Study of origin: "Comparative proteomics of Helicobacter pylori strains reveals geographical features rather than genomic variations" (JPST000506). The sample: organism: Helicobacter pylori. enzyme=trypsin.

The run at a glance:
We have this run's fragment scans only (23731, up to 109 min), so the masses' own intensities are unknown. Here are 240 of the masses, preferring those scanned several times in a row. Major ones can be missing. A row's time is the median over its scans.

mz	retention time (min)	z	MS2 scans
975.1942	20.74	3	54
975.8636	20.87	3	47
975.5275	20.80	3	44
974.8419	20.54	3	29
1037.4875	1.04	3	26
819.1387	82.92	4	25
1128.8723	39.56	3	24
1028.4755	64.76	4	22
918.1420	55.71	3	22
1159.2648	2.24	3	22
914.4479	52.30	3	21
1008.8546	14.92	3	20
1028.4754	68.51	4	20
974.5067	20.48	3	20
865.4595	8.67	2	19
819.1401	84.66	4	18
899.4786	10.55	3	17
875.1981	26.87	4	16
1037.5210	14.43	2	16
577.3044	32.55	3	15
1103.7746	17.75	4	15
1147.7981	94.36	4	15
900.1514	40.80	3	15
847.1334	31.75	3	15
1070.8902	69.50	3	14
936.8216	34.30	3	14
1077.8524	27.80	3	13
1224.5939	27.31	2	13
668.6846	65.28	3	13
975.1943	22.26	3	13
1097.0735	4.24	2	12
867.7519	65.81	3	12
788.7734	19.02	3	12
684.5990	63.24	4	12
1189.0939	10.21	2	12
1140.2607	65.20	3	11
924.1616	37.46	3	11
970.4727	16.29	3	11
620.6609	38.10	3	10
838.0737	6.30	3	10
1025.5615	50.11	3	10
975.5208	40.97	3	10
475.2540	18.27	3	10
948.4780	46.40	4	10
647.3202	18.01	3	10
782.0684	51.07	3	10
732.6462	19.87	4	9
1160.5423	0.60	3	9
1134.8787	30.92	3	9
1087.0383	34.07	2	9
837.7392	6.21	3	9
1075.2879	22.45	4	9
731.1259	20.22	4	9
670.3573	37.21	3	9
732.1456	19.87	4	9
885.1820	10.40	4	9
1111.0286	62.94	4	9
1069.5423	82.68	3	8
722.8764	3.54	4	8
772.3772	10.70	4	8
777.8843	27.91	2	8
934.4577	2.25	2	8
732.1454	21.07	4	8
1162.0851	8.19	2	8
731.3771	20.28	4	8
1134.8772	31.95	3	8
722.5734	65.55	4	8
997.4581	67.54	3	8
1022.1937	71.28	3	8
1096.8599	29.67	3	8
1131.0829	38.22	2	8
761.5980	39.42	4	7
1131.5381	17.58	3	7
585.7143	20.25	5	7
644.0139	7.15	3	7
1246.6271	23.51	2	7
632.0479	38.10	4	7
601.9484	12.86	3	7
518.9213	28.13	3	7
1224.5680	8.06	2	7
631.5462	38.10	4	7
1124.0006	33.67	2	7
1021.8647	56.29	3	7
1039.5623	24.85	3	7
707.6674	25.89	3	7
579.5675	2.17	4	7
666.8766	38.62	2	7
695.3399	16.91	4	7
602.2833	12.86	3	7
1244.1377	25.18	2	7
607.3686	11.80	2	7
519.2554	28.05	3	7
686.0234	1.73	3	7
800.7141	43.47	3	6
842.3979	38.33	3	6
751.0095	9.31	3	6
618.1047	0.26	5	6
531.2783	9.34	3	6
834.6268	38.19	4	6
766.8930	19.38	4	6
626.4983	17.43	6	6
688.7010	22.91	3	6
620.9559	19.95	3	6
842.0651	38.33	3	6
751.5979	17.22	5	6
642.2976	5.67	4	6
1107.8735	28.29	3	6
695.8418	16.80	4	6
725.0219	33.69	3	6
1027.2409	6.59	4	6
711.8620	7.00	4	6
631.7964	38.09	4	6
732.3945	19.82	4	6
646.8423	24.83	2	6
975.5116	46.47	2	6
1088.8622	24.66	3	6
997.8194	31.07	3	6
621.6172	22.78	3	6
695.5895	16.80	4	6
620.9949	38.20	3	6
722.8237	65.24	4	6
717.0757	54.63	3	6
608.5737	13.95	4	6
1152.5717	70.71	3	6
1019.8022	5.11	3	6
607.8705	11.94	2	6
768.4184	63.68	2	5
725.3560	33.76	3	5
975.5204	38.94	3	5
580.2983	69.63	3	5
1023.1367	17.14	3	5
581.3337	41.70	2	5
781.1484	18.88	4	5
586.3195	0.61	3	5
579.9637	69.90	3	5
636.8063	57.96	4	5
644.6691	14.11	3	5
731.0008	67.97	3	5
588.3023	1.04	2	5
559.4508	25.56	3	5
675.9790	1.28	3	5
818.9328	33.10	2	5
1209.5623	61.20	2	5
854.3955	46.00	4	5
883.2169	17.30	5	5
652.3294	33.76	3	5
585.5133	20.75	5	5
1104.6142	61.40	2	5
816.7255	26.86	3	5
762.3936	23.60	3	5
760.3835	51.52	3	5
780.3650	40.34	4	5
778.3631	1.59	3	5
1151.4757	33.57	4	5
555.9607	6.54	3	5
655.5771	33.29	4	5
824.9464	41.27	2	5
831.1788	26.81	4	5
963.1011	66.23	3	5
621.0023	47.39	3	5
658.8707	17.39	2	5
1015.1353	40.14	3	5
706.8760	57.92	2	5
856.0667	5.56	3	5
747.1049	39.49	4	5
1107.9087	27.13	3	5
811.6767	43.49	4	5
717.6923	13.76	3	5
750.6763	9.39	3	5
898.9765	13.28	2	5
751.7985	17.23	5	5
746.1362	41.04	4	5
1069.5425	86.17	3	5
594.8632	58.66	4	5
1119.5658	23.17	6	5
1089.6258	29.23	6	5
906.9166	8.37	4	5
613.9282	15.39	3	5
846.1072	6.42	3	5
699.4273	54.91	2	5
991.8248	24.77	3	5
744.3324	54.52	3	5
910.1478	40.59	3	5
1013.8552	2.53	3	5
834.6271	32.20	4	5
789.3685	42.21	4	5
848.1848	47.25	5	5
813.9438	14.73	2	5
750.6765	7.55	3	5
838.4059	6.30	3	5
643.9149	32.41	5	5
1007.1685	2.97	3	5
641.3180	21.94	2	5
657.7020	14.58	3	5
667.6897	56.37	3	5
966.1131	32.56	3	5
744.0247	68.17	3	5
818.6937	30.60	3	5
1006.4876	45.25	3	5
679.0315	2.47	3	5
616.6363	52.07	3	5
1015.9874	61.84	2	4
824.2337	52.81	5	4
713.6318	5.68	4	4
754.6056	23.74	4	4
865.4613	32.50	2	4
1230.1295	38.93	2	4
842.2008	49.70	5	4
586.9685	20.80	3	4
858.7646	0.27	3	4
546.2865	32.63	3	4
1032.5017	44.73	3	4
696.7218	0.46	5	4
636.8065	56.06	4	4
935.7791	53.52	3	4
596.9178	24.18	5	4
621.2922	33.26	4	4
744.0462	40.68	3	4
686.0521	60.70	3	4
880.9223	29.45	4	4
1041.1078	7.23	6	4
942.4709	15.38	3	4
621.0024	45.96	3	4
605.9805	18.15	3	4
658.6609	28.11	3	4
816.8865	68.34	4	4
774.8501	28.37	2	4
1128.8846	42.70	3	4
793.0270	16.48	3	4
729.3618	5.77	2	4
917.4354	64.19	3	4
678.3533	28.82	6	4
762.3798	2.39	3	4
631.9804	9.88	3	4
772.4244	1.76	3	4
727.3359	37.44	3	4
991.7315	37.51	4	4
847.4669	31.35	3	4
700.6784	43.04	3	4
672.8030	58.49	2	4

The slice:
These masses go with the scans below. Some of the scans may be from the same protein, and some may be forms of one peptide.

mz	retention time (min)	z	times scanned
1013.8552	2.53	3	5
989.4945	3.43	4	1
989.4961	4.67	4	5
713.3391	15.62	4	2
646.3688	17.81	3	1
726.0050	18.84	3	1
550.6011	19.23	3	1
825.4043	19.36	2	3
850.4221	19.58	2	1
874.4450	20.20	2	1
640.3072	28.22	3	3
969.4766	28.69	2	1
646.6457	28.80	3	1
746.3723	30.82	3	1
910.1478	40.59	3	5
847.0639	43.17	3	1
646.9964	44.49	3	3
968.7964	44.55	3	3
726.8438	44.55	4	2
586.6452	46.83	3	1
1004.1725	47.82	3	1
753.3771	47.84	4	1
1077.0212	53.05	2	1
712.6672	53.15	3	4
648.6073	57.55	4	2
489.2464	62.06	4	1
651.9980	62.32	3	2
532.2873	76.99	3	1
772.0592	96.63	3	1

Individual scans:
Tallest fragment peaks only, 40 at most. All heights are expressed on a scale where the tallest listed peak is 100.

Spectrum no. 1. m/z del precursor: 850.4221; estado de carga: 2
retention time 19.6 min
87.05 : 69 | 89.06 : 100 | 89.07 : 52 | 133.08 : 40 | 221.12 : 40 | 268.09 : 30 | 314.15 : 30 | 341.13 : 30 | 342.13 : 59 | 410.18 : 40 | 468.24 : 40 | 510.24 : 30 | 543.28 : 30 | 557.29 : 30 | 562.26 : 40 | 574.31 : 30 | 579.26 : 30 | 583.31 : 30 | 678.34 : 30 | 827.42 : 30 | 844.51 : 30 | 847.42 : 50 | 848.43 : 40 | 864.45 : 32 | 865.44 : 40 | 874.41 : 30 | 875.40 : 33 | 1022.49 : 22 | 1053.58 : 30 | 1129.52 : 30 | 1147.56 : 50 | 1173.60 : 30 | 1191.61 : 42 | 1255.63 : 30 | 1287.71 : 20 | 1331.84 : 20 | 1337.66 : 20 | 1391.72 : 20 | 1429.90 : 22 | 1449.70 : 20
Peak labels: no ion series assigned
Call: no peptide assigned

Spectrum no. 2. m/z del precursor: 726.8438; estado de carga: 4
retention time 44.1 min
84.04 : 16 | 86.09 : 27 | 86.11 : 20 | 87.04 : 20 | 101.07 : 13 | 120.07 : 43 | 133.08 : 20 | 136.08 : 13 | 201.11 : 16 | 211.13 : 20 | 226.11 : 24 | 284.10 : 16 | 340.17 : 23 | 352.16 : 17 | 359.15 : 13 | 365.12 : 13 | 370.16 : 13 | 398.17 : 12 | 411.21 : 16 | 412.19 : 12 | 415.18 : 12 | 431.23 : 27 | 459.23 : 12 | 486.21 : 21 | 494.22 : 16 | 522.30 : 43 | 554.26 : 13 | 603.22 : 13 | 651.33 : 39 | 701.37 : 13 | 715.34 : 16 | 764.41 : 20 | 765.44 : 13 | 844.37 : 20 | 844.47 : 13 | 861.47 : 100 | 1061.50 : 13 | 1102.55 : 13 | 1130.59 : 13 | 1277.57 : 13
Peak labels:
y4: 522.30
y5 +E: 651.33
y7 +PL: 861.47
y7-NH3: 844.47
y10-H2O: 1130.59
internal-DIEG: 415.18
Imm-Y: 136.08
Call: IDIEGAWQFPQGGIDEGETPLEALYR [0.60]
Source protein: RNA pyrophosphohydrolase (nudA, A0A1V3A6I6), if the peptide is right

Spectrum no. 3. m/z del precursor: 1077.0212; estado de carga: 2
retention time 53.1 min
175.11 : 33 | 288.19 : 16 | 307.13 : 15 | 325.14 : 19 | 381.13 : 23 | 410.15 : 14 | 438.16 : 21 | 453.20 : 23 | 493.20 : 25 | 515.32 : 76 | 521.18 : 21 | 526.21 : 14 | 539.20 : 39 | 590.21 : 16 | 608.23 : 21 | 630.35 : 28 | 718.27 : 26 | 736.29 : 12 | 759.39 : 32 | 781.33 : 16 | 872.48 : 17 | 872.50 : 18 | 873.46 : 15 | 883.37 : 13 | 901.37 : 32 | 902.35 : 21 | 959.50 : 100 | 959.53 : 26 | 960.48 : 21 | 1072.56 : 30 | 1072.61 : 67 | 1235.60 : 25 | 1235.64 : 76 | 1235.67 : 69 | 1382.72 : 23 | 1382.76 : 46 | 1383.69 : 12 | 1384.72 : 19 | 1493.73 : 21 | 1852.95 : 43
Peak labels:
y4: 515.32
y5 +D: 630.35
y6 +E: 759.39
y7 +L: 872.48
y8 +S: 959.50
y9 +L: 1072.61
y10 +Y: 1235.67
y11 +F: 1382.72
y16: 1852.95
y12-NH3: 1493.73
b5-NH3: 438.16
b6-NH3: 539.20
b9-NH3: 901.37
Call: QGDPGTSQFYLSLEDNLLR [0.99]
Source protein: Protein translocase subunit SecA (secA, O25475)

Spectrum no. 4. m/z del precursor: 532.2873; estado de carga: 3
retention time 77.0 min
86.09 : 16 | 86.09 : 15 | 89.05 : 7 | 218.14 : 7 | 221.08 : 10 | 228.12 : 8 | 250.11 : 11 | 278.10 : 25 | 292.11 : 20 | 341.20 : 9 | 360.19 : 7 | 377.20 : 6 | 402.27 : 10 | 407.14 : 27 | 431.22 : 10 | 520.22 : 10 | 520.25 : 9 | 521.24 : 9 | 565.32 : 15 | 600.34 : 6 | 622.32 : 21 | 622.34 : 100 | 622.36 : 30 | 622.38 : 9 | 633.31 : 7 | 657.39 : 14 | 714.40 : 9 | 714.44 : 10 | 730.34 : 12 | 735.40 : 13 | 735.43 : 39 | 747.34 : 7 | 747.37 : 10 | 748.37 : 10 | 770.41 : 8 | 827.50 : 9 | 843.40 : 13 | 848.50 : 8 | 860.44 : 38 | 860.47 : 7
Peak labels:
y4: 402.27
y5 +Y: 565.32
y6 +G: 622.36
y7 +I: 735.43
b4: 520.25
b5 +L: 633.31
b6 +N: 747.37
b7 +L: 860.44
b6-NH3: 730.34
b7-NH3: 843.40
Imm-L/I: 86.09
Call: NYEILNLIGYALAK [0.90]
Source protein: Protein NO VEIN C-terminal domain-containing protein (BB406_02200, A0AAE5NZV9)

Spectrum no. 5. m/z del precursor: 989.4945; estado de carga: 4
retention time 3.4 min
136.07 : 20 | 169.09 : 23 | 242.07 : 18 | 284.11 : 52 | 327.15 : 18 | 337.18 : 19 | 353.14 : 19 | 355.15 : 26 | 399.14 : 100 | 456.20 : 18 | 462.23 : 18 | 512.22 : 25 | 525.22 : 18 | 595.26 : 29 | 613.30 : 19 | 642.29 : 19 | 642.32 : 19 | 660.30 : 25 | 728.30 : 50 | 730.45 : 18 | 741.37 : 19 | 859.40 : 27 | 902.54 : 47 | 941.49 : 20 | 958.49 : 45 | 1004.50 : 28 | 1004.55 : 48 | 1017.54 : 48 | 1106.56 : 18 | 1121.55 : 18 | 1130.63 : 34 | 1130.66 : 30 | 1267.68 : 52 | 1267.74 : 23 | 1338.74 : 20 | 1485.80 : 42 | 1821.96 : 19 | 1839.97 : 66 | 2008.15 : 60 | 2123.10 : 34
Peak labels:
y6: 730.45
y8 +AT: 902.54
y10 +LD: 1130.66
y11 +H: 1267.68
y12 +A: 1338.74
y13 +F: 1485.80
y19++: 1004.55
y20 +D: 2123.10
b7: 660.30
b9 +QA: 859.40
b10 +V: 958.49
b11 +Y: 1121.55
y17-H2O: 1821.96
y35-NH3++: 1839.97
b5-H2O: 456.20
b7-H2O: 642.32
internal-QAVY: 462.23
Call: N[Deamidated]GSITSVQAVYVPADDLTDPAPASVFAHLDATTVLNRK [0.55]
Source protein: ATP synthase subunit beta (atpD, Q9ZK81), if the peptide is right

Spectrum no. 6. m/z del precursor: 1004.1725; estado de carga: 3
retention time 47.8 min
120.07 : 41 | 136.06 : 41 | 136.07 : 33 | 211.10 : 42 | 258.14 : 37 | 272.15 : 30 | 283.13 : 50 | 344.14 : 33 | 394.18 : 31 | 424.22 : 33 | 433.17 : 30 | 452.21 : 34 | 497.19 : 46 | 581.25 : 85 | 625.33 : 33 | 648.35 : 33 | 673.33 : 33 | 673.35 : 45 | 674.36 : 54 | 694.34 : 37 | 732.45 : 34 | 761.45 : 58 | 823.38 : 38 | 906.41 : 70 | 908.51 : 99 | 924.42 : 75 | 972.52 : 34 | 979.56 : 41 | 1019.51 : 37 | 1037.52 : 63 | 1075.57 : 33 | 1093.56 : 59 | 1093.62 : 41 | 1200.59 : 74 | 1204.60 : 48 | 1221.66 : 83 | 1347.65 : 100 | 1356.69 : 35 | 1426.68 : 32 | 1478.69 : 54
Peak labels:
y6: 648.35
y7 +I: 761.45
y8 +F: 908.51
y9 +A: 979.56
y10 +N: 1093.62
y11 +Q: 1221.66
b5: 581.25
b6 +L: 694.34
b7 +E: 823.38
b8 +T: 924.42
b9 +L: 1037.52
b10 +Y: 1200.59
b11 +F: 1347.65
b12 +M: 1478.69
y10-H2O: 1075.57
y11-NH3: 1204.60
b8-H2O: 906.41
b9-H2O: 1019.51
internal-LYF: 424.22
internal-PTLQNA: 625.33
Imm-Y: 136.07
Call: SLNHELETLYFMPTLQNAFISSSIVR [0.90]
Source protein: Phosphopantetheine adenylyltransferase (coaD, O26010)

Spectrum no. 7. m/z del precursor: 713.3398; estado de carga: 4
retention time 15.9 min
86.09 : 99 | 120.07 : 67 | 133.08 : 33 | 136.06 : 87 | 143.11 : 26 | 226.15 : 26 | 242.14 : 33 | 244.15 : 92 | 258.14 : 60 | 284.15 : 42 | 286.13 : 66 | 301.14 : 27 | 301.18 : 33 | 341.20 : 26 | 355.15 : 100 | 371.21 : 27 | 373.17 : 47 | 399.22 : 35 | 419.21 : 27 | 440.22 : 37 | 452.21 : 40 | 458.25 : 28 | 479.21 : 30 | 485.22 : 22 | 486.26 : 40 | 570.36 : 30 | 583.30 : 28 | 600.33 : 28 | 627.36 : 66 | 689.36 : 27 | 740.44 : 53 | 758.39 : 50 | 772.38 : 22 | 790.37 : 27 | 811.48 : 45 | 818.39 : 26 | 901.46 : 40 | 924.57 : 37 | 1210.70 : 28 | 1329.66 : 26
Peak labels: no ion series assigned
Call: no reliable match

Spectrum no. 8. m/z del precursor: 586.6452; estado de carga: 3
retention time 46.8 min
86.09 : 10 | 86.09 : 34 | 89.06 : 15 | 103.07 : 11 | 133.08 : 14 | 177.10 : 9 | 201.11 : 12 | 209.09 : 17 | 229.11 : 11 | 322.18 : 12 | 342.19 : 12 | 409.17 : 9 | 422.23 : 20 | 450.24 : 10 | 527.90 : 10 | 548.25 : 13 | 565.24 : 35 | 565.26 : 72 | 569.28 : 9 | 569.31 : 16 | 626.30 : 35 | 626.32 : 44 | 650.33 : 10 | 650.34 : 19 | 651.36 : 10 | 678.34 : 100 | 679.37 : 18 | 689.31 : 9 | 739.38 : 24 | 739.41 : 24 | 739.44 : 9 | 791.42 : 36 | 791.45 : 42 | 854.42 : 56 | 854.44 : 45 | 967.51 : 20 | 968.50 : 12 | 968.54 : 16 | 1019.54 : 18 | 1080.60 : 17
Peak labels:
y4: 422.23
y5 +F: 569.31
y6 +G: 626.32
y7 +I: 739.41
y8 +D: 854.44
y9 +L: 967.51
y10 +I: 1080.60
b4: 450.24
b5 +D: 565.26
b6 +I: 678.34
b7 +I: 791.45
b9 +LD: 1019.54
b5-NH3: 548.25
Imm-L/I: 86.09
Call: HALQDIILDIGFGFAK [0.90]
Source protein: dihydropteroate synthase (folP, A0AAE7P5U1)

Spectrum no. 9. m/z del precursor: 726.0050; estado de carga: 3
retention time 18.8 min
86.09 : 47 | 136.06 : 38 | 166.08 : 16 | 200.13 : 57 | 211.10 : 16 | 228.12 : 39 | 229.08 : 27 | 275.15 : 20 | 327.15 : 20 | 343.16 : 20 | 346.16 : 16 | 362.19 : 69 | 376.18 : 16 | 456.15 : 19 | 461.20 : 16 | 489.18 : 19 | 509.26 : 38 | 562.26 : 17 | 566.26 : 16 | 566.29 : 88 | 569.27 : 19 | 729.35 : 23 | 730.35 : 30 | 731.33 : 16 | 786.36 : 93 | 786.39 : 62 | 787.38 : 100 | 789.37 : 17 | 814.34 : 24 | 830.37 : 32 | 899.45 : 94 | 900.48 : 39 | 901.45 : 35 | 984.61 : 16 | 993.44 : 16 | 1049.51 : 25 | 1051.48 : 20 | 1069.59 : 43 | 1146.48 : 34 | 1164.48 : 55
Peak labels:
y5: 566.29
y6 +Y: 729.35
y7 +G: 786.39
y8 +L: 899.45
y10 +GL: 1069.59
b7: 830.37
b8 +Y: 993.44
b10 +NG: 1164.48
b10-H2O: 1146.48
Call: NLNPEDFYNGLLGYGFSQK [0.90]
Source protein: Cell division protein FstI (BIZ48_02280, A0A1Q9JAI1)

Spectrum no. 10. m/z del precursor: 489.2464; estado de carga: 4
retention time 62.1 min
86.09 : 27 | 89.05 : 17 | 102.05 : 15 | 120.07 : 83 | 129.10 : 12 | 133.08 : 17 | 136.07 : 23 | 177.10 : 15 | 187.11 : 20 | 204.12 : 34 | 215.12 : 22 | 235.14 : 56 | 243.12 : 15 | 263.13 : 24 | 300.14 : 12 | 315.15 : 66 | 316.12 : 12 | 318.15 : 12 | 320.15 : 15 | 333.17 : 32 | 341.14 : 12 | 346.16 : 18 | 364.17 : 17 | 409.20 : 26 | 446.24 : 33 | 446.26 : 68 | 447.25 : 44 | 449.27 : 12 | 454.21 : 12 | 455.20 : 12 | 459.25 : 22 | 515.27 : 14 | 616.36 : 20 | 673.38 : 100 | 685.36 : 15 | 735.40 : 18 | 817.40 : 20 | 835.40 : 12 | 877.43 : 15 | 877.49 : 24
Peak labels:
y3 +EGK: 333.17
y4 +L: 446.26
y6 +GI: 616.36
y7 +G: 673.38
y9 +GF: 877.49
b7: 835.40
b4-H2O: 459.25
b7-H2O: 817.40
a2: 235.14
Imm-L/I: 86.09
Call: YVTLQETLEGFGGILEGK [0.90]
Source protein: ATP synthase subunit beta (atpD, Q9ZK81)

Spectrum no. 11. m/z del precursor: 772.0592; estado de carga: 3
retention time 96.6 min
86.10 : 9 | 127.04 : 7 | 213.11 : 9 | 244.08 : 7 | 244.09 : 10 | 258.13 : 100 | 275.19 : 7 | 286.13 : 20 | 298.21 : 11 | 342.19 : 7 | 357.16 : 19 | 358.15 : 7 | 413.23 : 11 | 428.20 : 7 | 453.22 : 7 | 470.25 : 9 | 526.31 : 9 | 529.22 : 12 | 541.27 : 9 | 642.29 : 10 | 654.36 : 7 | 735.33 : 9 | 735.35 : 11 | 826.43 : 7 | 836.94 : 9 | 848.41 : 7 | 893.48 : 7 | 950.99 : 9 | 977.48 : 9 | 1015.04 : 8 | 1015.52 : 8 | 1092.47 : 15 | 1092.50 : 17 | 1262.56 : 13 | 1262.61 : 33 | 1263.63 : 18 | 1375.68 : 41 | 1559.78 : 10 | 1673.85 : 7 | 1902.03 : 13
Peak labels:
y6: 735.35
y8 +EL: 977.48
y9 +D: 1092.50
y11 +GL: 1262.61
y12 +L: 1375.68
y14 +AI: 1559.78
y15++ +I: 836.94
y16++ +I: 893.48
y17++ +D: 950.99
y18++ +Q: 1015.04
b4: 529.22
b7 +IIA: 826.43
Imm-L/I: 86.10
Call: [Carbamidomethyl]-DLQDIIAILGLDELSEEDKK [0.55]; alternatively D[Carbamidomethyl]LQDIIAILGLDELSEEDKK [0.15]
Source protein: ATP synthase subunit beta (atpD, Q9ZK81), if the peptide is right

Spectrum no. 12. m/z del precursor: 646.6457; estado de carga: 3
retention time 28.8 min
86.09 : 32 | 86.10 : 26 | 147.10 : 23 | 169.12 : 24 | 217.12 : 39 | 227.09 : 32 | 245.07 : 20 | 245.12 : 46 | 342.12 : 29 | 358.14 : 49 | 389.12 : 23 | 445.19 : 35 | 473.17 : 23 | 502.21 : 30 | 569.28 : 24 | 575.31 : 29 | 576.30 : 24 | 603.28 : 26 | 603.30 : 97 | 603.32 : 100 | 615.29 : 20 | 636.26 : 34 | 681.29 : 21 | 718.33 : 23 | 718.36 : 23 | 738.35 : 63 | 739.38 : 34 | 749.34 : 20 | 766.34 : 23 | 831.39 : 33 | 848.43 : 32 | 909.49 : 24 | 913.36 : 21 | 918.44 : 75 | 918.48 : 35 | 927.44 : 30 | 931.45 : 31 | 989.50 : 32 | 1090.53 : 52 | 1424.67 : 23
Peak labels:
y5: 603.32
y6 +D: 718.33
y8 +SL: 918.48
y9 +A: 989.50
y10 +T: 1090.53
b6: 749.34
b7 +V: 848.43
y4-NH3++: 245.12
b8-H2O: 931.45
internal-DEVT: 445.19
Call: IMLFDEVTASLDPEMVK [0.90]
Source protein: Probable ABC transporter ATP-binding protein PEB1C (EGV97_07120, A0A2A6Y2L2)

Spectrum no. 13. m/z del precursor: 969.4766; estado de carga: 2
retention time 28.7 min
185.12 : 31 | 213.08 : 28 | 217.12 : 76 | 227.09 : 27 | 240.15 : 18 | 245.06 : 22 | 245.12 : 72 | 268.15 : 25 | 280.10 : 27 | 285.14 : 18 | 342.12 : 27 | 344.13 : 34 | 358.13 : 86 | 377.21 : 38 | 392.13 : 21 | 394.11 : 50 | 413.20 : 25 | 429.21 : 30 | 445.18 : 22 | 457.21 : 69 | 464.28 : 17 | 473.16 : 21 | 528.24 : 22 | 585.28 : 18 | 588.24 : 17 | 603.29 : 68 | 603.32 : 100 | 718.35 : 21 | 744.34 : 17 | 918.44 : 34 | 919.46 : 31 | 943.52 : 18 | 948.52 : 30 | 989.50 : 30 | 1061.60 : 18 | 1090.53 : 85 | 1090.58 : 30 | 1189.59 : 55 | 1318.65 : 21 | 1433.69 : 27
The same neutral mass as scan 12, at another charge and at about the same time. The peaks in common include scan 12's y5, y6, y9 and y10.
Peak labels:
y5: 603.32
y6 +D: 718.35
y8 +SL: 918.44
y9 +A: 989.50
y10 +T: 1090.53
y11 +V: 1189.59
y12 +E: 1318.65
y13 +D: 1433.69
internal-SLDP: 413.20
internal-PEMV: 457.21
Call: IMLFDEVTASLDPEMVK [0.99]
Source protein: Probable ABC transporter ATP-binding protein PEB1C (EGV97_07120, A0A2A6Y2L2)

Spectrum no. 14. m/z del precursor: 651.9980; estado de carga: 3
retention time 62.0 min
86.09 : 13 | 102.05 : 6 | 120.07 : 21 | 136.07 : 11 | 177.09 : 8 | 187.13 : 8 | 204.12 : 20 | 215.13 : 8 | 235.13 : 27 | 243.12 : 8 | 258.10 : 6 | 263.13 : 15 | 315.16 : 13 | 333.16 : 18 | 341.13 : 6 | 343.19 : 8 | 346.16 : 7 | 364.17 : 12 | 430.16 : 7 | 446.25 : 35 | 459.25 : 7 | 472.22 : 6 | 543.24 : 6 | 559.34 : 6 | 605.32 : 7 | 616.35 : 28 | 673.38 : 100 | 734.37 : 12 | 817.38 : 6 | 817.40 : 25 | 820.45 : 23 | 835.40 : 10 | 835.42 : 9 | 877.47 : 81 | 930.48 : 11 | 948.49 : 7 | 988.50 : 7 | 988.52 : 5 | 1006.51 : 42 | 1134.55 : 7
The same neutral mass as scan 10, in a different charge state and at about the same time. Recurring here: that scan's b7, y4, y6, y7 and y9.
Peak labels:
y4: 446.25
y5 +I: 559.34
y6 +G: 616.35
y7 +G: 673.38
y8 +F: 820.45
y9 +G: 877.47
y10 +E: 1006.51
b5: 605.32
b6 +E: 734.37
b7 +T: 835.40
b8 +L: 948.49
b10 +EG: 1134.55
y10-H2O: 988.50
b4-H2O: 459.25
b7-H2O: 817.40
b8-H2O: 930.48
Call: YVTLQETLEGFGGILEGK [0.90]
Source protein: ATP synthase subunit beta (atpD, Q9ZK81)

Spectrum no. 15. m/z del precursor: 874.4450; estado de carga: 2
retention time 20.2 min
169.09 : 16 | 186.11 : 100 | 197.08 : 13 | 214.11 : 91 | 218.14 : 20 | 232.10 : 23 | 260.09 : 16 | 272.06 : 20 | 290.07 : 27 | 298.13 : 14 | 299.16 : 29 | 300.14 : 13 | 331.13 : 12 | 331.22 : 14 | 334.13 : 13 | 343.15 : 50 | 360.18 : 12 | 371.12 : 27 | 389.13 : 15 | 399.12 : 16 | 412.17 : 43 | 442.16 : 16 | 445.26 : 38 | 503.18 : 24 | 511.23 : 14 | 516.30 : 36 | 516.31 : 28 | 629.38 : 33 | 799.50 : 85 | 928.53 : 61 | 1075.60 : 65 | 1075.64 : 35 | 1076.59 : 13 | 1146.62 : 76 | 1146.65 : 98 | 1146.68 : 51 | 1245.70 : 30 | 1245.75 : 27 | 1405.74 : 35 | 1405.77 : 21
Peak labels:
y5: 516.31
y6 +L: 629.38
y8 +GL: 799.50
y9 +E: 928.53
y10 +F: 1075.60
y11 +A: 1146.65
y12 +V: 1245.70
y13 +C[Carbamidomethyl]: 1405.74
b4: 503.18
Call: NVEC[Carbamidomethyl]VAFEGLLANLAK [0.90]
Source protein: Phosphopantetheine adenylyltransferase (coaD, O26010)

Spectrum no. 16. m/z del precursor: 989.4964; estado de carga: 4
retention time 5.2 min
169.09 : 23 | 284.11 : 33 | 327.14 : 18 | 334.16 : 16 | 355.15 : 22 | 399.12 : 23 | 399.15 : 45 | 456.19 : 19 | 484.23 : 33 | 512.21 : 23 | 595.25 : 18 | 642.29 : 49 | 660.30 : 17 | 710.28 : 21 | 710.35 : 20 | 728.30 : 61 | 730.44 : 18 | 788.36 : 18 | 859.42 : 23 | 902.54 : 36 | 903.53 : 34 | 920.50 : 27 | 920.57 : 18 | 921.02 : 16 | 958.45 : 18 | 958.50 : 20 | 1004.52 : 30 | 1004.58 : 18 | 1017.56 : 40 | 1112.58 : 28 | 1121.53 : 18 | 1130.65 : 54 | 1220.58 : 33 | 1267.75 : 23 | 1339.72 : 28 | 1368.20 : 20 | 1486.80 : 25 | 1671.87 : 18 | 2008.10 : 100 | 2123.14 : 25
Peak labels:
y8: 902.54
y9 +D: 1017.56
y10 +L: 1130.65
y17++: 920.50
y19 +PA: 2008.10
y20 +D: 2123.14
y21++ +T: 1112.58
y26++: 1368.20
b9: 859.42
b10 +V: 958.50
b11 +Y: 1121.53
internal-PADD: 399.15
Call: N[Deamidated]GSITSVQAVYVPADDLTDPAPASVFAHLDATTVLNRK [0.65]; alternatively NGSITSVQ[Deamidated]AVYVPADDLTDPAPASVFAHLDATTVLNRK [0.05]
Source protein: ATP synthase subunit beta (atpD, Q9ZK81), if the peptide is right

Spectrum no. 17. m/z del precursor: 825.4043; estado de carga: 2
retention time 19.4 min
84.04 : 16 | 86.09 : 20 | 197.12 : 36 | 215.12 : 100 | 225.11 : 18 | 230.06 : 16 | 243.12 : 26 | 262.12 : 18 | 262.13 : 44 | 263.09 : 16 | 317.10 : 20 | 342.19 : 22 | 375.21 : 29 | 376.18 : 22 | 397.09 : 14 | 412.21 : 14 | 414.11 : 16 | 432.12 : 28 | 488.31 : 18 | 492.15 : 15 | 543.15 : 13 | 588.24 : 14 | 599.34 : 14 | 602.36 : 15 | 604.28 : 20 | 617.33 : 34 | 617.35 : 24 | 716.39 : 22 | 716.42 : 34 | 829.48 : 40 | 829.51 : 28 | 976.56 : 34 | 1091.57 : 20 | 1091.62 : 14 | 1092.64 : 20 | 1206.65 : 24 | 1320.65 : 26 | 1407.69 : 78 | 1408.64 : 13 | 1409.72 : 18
Peak labels:
y4: 488.31
y5 +E: 617.35
y6 +V: 716.42
y7 +L: 829.51
y8 +F: 976.56
y9 +D: 1091.62
y11 +N[Deamidated]N: 1320.65
y12 +S: 1407.69
y5-H2O: 599.34
Call: EISN[Deamidated]NDFLVEILDK [0.75]; alternatively EISNN[Deamidated]DFLVEILDK [0.25]
Source protein: UDP-glucose 4-epimerase (AM496_02940, A0ABD4B601)

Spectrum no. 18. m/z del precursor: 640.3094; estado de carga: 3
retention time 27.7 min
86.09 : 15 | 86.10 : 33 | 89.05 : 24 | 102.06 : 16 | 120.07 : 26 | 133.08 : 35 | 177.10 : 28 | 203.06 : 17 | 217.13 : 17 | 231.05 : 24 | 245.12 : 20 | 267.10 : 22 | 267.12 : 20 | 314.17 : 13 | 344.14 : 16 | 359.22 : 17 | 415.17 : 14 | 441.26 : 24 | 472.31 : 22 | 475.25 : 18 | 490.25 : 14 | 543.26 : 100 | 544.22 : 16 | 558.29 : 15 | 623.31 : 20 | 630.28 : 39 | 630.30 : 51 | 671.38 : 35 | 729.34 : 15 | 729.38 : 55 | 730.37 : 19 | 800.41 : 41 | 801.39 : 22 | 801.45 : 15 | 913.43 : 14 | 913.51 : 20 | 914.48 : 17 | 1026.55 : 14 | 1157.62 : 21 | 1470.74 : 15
Peak labels: no ion series assigned
Call: no peptide assigned

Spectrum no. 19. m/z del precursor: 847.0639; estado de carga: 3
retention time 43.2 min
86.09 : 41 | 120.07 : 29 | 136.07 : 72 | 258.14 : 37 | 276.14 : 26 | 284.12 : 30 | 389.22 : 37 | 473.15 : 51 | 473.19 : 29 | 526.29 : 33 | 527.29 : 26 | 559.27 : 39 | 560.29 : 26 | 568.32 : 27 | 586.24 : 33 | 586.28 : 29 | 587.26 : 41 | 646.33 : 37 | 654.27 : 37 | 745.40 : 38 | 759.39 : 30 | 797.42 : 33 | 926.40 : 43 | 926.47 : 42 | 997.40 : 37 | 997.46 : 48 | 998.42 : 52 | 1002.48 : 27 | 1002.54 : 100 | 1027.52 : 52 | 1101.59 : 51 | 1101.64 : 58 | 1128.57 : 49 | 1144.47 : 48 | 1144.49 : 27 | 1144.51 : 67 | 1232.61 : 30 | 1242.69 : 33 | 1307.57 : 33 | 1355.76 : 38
Peak labels:
y6: 745.40
y9 +GSI: 1002.54
y10 +V: 1101.64
b7: 926.40
b8 +A: 997.46
b9 +F: 1144.51
b10 +Y: 1307.57
y2-H2O: 258.14
Call: [Carbamidomethyl]-YDHIPENAFYMVGSIQEVLEK [0.15]; alternatively YDH[Carbamidomethyl]IPENAFYMVGSIQEVLEK [0.15]
Source protein: ATP synthase subunit beta (atpD, Q9ZK81), if the peptide is right

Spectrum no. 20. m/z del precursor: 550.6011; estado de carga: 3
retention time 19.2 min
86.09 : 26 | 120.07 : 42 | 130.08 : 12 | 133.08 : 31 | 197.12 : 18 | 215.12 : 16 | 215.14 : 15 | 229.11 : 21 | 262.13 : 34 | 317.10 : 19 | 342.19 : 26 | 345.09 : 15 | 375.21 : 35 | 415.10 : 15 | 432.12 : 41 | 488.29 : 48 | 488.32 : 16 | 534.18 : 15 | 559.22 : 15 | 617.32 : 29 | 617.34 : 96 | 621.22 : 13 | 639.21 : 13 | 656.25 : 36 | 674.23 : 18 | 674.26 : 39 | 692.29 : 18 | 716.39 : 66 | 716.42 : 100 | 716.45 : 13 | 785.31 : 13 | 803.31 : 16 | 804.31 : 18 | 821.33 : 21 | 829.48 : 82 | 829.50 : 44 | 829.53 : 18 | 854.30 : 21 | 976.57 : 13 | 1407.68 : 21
Peak labels:
y4: 488.32
y5 +E: 617.34
y6 +V: 716.42
y7 +L: 829.50
y8 +F: 976.57
y12: 1407.68
b6: 674.26
b7 +F: 821.33
b6-H2O: 656.25
b7-H2O: 803.31
b7-NH3: 804.31
a2: 215.14
Call: EISN[Deamidated]NDFLVEILDK [0.50]; alternatively EISNN[Deamidated]DFLVEILDK [0.30]
Source protein: UDP-glucose 4-epimerase (AM496_02940, A0ABD4B601)

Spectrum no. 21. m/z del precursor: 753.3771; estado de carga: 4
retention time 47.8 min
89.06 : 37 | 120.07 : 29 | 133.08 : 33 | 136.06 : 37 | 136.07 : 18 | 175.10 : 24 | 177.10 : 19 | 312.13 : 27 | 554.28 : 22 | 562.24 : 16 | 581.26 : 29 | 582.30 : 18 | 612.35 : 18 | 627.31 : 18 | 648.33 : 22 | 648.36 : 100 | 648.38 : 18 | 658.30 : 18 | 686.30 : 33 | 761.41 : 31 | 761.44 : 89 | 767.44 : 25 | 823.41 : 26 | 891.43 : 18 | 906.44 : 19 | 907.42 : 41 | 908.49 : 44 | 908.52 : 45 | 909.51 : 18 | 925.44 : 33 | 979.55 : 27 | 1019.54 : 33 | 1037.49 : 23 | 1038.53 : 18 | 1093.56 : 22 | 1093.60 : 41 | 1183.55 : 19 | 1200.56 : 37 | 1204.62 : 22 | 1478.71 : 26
The same neutral mass as scan 6, at another charge and at about the same time. The peaks in common include scan 6's b5, b12, y6, y7, y8, y9 and y10.
Peak labels:
y6: 648.36
y7 +I: 761.44
y8 +F: 908.52
y9 +A: 979.55
y10 +N: 1093.60
b5: 581.26
b7 +LE: 823.41
b12: 1478.71
y11-NH3: 1204.62
b8-H2O: 906.44
b8-NH3: 907.42
b10-NH3: 1183.55
Imm-Y: 136.07
Call: SLNHELETLYFMPTLQNAFISSSIVR [0.90]
Source protein: Phosphopantetheine adenylyltransferase (coaD, O26010)

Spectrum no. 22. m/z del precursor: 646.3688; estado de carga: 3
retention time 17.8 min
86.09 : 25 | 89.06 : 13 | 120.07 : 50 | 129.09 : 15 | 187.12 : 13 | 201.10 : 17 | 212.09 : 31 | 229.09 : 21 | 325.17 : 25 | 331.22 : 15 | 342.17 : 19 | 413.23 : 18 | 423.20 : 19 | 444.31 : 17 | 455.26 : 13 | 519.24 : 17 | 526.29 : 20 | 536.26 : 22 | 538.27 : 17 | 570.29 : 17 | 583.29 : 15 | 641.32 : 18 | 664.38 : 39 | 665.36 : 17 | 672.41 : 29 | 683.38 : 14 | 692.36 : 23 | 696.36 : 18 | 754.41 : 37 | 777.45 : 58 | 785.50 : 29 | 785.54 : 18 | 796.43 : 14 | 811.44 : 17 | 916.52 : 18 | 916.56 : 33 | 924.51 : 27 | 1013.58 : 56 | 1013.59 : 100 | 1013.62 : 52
Peak labels:
y7: 785.50
y8 +M: 916.56
y9 +P: 1013.62
b6: 664.38
b7 +I: 777.45
internal-PMLLD: 570.29
internal-PMLLDI: 683.38
Call: IKPNPNIFPMLLDIAIK [0.90]
Source protein: YifB family Mg chelatase-like AAA ATPase (F7218_04555, A0A7K1P0C2)

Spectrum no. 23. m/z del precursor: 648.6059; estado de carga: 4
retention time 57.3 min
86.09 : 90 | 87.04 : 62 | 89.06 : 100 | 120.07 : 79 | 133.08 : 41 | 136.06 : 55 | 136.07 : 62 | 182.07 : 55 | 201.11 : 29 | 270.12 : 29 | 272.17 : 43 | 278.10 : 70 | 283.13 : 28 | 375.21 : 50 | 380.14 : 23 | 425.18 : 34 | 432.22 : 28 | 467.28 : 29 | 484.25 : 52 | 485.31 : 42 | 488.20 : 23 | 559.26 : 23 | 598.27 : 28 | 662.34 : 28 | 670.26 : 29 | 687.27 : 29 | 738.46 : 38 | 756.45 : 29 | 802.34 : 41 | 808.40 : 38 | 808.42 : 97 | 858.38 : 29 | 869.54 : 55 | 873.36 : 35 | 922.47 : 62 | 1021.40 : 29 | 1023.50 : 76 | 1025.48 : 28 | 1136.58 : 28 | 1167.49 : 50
Peak labels:
y4: 484.25
y7 +PLN: 808.42
y8 +N: 922.47
y9 +T: 1023.50
y10 +L: 1136.58
b5: 485.31
b8 +LGT: 756.45
b9 +L: 869.54
b8-H2O: 738.46
Imm-L/I: 86.09
Call: KGSVILGTLLSSLWLTNPLNAHEK [0.90]
Source protein: a variant or close relative of Outer membrane protein (EGW01_03460, A0A3N5D0Z8)

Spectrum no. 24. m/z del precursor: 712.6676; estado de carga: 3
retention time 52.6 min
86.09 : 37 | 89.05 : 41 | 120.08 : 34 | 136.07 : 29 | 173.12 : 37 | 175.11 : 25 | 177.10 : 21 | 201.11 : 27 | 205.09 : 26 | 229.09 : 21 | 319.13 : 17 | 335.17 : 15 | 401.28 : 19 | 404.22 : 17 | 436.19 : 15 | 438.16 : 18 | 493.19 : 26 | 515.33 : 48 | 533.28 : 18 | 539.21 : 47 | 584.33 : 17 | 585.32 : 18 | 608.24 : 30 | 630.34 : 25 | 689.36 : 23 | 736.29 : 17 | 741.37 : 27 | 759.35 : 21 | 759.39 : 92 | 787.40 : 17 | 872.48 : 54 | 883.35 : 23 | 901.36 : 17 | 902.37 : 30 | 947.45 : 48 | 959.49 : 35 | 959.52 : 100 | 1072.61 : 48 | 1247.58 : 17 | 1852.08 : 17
Compared with scan 3, this peptide measures about 17.05 Da lighter. The peaks in common include that scan's y4, y6, y7, y8 and y9.
Peak labels:
y4: 515.33
y6 +ED: 759.39
y7 +L: 872.48
y8 +S: 959.52
y9 +L: 1072.61
b5: 438.16
b6 +T: 539.21
b9 +SQF: 901.36
b7-H2O: 608.24
b8-H2O: 736.29
b9-H2O: 883.35
Call: [Gln->pyro-Glu]-QGDPGTSQFYLSLEDNLLR [0.90]
Source protein: Protein translocase subunit SecA (secA, O25475)

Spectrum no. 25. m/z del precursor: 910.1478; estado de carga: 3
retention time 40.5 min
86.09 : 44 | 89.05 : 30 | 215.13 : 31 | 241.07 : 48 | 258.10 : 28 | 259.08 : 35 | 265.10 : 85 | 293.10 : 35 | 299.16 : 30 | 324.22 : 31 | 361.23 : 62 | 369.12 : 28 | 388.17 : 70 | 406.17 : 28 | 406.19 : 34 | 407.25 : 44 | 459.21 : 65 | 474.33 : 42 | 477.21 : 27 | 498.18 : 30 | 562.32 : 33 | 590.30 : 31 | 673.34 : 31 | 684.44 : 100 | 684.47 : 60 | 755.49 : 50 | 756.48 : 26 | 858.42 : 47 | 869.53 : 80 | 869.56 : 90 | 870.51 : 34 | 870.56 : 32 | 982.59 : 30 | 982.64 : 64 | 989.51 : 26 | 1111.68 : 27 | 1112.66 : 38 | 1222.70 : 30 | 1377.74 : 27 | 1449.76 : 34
Peak labels:
y4: 474.33
y6 +PI: 684.47
y7 +A: 755.49
y8 +N[Deamidated]: 870.51
y10 +EI: 1112.66
b3 +EYL: 406.19
b5 +AL: 590.30
b4-H2O: 459.21
a5: 562.32
Call: EYLALAQGIIEEEREIN[Deamidated]APILTIK selected as M+1 [0.40]; alternatively EYLALAQGIIEEEREINAPILTIK selected as M+2 [0.25]; alternatively EYLALAQ[Deamidated]GIIEEEREINAPILTIK selected as M+1 [0.15]
Source protein: a variant or close relative of RNA pseudouridylate synthase (HGK51_04665, A0ABD7CCZ5), if the peptide is right

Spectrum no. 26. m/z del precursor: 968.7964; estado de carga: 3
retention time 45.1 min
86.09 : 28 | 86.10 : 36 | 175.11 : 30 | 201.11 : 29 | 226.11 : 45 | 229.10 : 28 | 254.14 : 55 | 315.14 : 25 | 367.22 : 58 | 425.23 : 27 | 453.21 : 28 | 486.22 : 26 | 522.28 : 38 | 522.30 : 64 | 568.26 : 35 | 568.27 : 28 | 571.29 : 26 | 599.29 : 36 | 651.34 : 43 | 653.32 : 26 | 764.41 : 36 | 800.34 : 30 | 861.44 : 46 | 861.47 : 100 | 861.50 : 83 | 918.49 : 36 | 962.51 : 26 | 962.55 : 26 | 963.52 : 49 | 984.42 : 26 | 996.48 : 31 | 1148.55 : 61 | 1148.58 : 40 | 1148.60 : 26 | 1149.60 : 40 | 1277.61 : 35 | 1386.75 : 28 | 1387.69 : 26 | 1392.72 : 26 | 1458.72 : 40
Peak labels:
y4: 522.30
y5 +E: 651.34
y7 +PL: 861.50
y8 +T: 962.55
y10 +GE: 1148.60
y18++: 996.48
Call: IDIEGAWQFPQGGIDEGETPLEALYR [0.60]
Source protein: RNA pyrophosphohydrolase (nudA, A0A1V3A6I6), if the peptide is right

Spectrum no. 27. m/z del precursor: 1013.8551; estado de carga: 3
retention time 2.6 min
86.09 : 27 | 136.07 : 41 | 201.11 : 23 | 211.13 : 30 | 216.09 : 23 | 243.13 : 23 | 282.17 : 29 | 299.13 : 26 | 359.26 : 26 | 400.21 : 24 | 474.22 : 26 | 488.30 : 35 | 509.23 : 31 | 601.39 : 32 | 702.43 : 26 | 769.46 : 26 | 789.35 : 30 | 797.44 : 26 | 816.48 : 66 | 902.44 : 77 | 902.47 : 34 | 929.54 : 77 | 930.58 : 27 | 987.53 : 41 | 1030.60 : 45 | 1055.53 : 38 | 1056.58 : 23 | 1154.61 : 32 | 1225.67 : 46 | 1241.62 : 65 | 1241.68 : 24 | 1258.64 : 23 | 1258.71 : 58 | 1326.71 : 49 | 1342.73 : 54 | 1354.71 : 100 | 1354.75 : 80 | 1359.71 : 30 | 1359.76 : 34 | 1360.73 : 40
Peak labels:
y3 +LVK: 359.26
y4 +E: 488.30
y5 +L: 601.39
y6 +T: 702.43
y7 +N: 816.48
y9 +TL: 1030.60
y11 +NN: 1258.71
y12 +T: 1359.76
y21++: 1241.68
b8: 902.47
b11 +LPL: 1225.67
b12 +E: 1354.71
y12-NH3: 1342.73
Call: ISVEESTRLPLEYYTNNTLNTLELVK [0.55]; alternatively ISVEESTRLPLEYYTNNTINTLELVK [0.35]
Source protein: UDP-glucose 4-epimerase (AM496_02940, A0ABD4B601)

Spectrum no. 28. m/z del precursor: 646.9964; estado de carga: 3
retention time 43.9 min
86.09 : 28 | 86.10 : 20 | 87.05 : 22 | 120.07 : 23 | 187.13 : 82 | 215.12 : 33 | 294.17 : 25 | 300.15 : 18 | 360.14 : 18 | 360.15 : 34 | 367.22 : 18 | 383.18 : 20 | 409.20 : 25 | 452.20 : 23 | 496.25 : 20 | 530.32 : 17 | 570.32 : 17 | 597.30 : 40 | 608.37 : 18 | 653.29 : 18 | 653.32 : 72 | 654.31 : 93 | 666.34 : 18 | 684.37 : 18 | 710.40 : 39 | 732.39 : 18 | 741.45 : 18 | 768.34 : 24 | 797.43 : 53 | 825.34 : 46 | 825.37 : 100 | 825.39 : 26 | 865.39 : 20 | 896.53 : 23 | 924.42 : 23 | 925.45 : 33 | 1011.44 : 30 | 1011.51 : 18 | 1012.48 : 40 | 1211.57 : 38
Peak labels: no ion series assigned
Call: no peptide assigned

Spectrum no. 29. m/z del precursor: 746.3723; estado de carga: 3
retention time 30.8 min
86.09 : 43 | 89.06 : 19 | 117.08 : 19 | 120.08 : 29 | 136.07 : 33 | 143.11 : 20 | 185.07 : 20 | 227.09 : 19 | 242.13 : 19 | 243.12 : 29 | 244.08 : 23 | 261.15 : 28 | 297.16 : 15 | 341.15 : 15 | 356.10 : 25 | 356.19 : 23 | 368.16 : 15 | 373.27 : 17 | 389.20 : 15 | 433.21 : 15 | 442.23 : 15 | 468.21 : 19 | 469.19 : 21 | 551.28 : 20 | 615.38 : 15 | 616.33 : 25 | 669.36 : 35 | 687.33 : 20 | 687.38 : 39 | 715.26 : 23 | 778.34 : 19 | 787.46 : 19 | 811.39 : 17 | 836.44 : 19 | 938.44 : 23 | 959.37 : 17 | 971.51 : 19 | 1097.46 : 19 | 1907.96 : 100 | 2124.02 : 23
Peak labels:
y3 +EER: 433.21
y7: 938.44
y15: 1907.96
y17 +SE: 2124.02
b6: 687.38
b6-H2O: 669.36
Call: LSEPFLDRIDLFVQMEER [0.90]
Source protein: a variant or close relative of YifB family Mg chelatase-like AAA ATPase (F7218_04555, A0A7K1P0C2)

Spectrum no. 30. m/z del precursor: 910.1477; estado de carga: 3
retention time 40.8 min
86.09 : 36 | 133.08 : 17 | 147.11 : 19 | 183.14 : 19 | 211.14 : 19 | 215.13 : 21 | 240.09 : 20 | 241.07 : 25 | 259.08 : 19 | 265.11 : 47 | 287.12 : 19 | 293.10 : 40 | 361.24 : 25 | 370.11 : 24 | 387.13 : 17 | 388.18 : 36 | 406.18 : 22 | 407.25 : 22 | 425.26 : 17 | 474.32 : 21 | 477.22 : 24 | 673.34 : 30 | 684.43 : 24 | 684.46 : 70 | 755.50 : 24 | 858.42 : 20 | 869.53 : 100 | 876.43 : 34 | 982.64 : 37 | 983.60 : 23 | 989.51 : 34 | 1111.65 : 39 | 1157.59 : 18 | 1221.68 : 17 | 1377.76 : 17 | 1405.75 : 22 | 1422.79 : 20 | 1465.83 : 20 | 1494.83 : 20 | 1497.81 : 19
Peak labels:
y3 +TIK: 361.24
y4 +L: 474.32
y6 +PI: 684.46
y7 +A: 755.50
y8 +N: 869.53
y9 +I: 982.64
y10 +E: 1111.65
b3-H2O: 388.18
Imm-L/I: 86.09
Call: EYLALAQGIIEEEREINAPILTIK selected as M+2 [0.50]; alternatively EYLALAQ[Deamidated]GIIEEEREINAPILTIK selected as M+1 [0.30]; alternatively EYLALAQGIIEEEREIN[Deamidated]APILTIK selected as M+1 [0.05]
Source protein: a variant or close relative of RNA pseudouridylate synthase (HGK51_04665, A0ABD7CCZ5)

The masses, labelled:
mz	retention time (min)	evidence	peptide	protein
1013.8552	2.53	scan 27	ISVEESTRLPLEYYTNNTLNTLELVK (I or L uncertain)	UDP-glucose 4-epimerase (A0ABD4B601)
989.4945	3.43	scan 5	N[Deamidated]GSITSVQAVYVPADDLTDPAPASVFAHLDATTVLNRK (uncertain)	atpD, if the peptide is right
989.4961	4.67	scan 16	N[Deamidated]GSITSVQAVYVPADDLTDPAPASVFAHLDATTVLNRK (uncertain)	atpD, if the peptide is right
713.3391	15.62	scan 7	not assigned	-
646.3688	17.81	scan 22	IKPNPNIFPMLLDIAIK	YifB family Mg chelatase-like AAA ATPase (A0A7K1P0C2)
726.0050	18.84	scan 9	NLNPEDFYNGLLGYGFSQK	Cell division protein FstI (A0A1Q9JAI1)
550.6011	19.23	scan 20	EISN[Deamidated]NDFLVEILDK (site uncertain)	UDP-glucose 4-epimerase (A0ABD4B601)
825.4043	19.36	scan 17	EISN[Deamidated]NDFLVEILDK (site uncertain)	UDP-glucose 4-epimerase (A0ABD4B601)
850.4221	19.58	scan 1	not assigned	-
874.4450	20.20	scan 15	NVEC[Carbamidomethyl]VAFEGLLANLAK	coaD
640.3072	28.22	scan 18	not assigned	-
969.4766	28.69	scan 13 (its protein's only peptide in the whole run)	IMLFDEVTASLDPEMVK	Probable ABC transporter ATP-binding protein PEB1C (A0A2A6Y2L2) (rests on one peptide)
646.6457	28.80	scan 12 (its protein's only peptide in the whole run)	IMLFDEVTASLDPEMVK	Probable ABC transporter ATP-binding protein PEB1C (A0A2A6Y2L2) (rests on one peptide)
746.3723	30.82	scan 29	LSEPFLDRIDLFVQMEER	a variant or close relative of YifB family Mg chelatase-like AAA ATPase (A0A7K1P0C2)
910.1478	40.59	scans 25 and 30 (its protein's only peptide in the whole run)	EYLALAQGIIEEEREINAPILTIK selected as M+2 (uncertain)	a variant or close relative of RNA pseudouridylate synthase (A0ABD7CCZ5) (rests on one peptide)
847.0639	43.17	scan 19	[Carbamidomethyl]-YDHIPENAFYMVGSIQEVLEK (only a guess)	atpD, if the peptide is right
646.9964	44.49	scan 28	not assigned	-
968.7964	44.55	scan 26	IDIEGAWQFPQGGIDEGETPLEALYR (uncertain)	nudA, if the peptide is right
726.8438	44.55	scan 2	IDIEGAWQFPQGGIDEGETPLEALYR (uncertain)	nudA, if the peptide is right
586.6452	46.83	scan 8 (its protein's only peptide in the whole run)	HALQDIILDIGFGFAK	folP (rests on one peptide)
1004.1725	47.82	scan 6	SLNHELETLYFMPTLQNAFISSSIVR	coaD
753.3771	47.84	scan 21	SLNHELETLYFMPTLQNAFISSSIVR	coaD
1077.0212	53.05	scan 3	QGDPGTSQFYLSLEDNLLR	secA
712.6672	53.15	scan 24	[Gln->pyro-Glu]-QGDPGTSQFYLSLEDNLLR	secA
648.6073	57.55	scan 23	KGSVILGTLLSSLWLTNPLNAHEK	a variant or close relative of Outer membrane protein (A0A3N5D0Z8)
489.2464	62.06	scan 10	YVTLQETLEGFGGILEGK	atpD
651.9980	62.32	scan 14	YVTLQETLEGFGGILEGK	atpD
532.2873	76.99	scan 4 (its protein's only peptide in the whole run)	NYEILNLIGYALAK	Protein NO VEIN C-terminal domain-containing protein (A0AAE5NZV9) (rests on one peptide)
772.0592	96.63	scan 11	[Carbamidomethyl]-DLQDIIAILGLDELSEEDKK (uncertain)	atpD, if the peptide is right

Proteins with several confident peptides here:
- Scans 6, 15 and 21: 2 peptides of Phosphopantetheine adenylyltransferase (coaD, O26010). These scans cover residues 64-79 and 108-133 of its 157 residues.
- Scans 17, 20 and 27: 2 peptides of UDP-glucose 4-epimerase (AM496_02940, A0ABD4B601). These scans cover residues 89-114 and 285-298 of its 344 residues.
- Scans 22 and 29: 2 peptides of YifB family Mg chelatase-like AAA ATPase (F7218_04555, A0A7K1P0C2) or of its close relatives.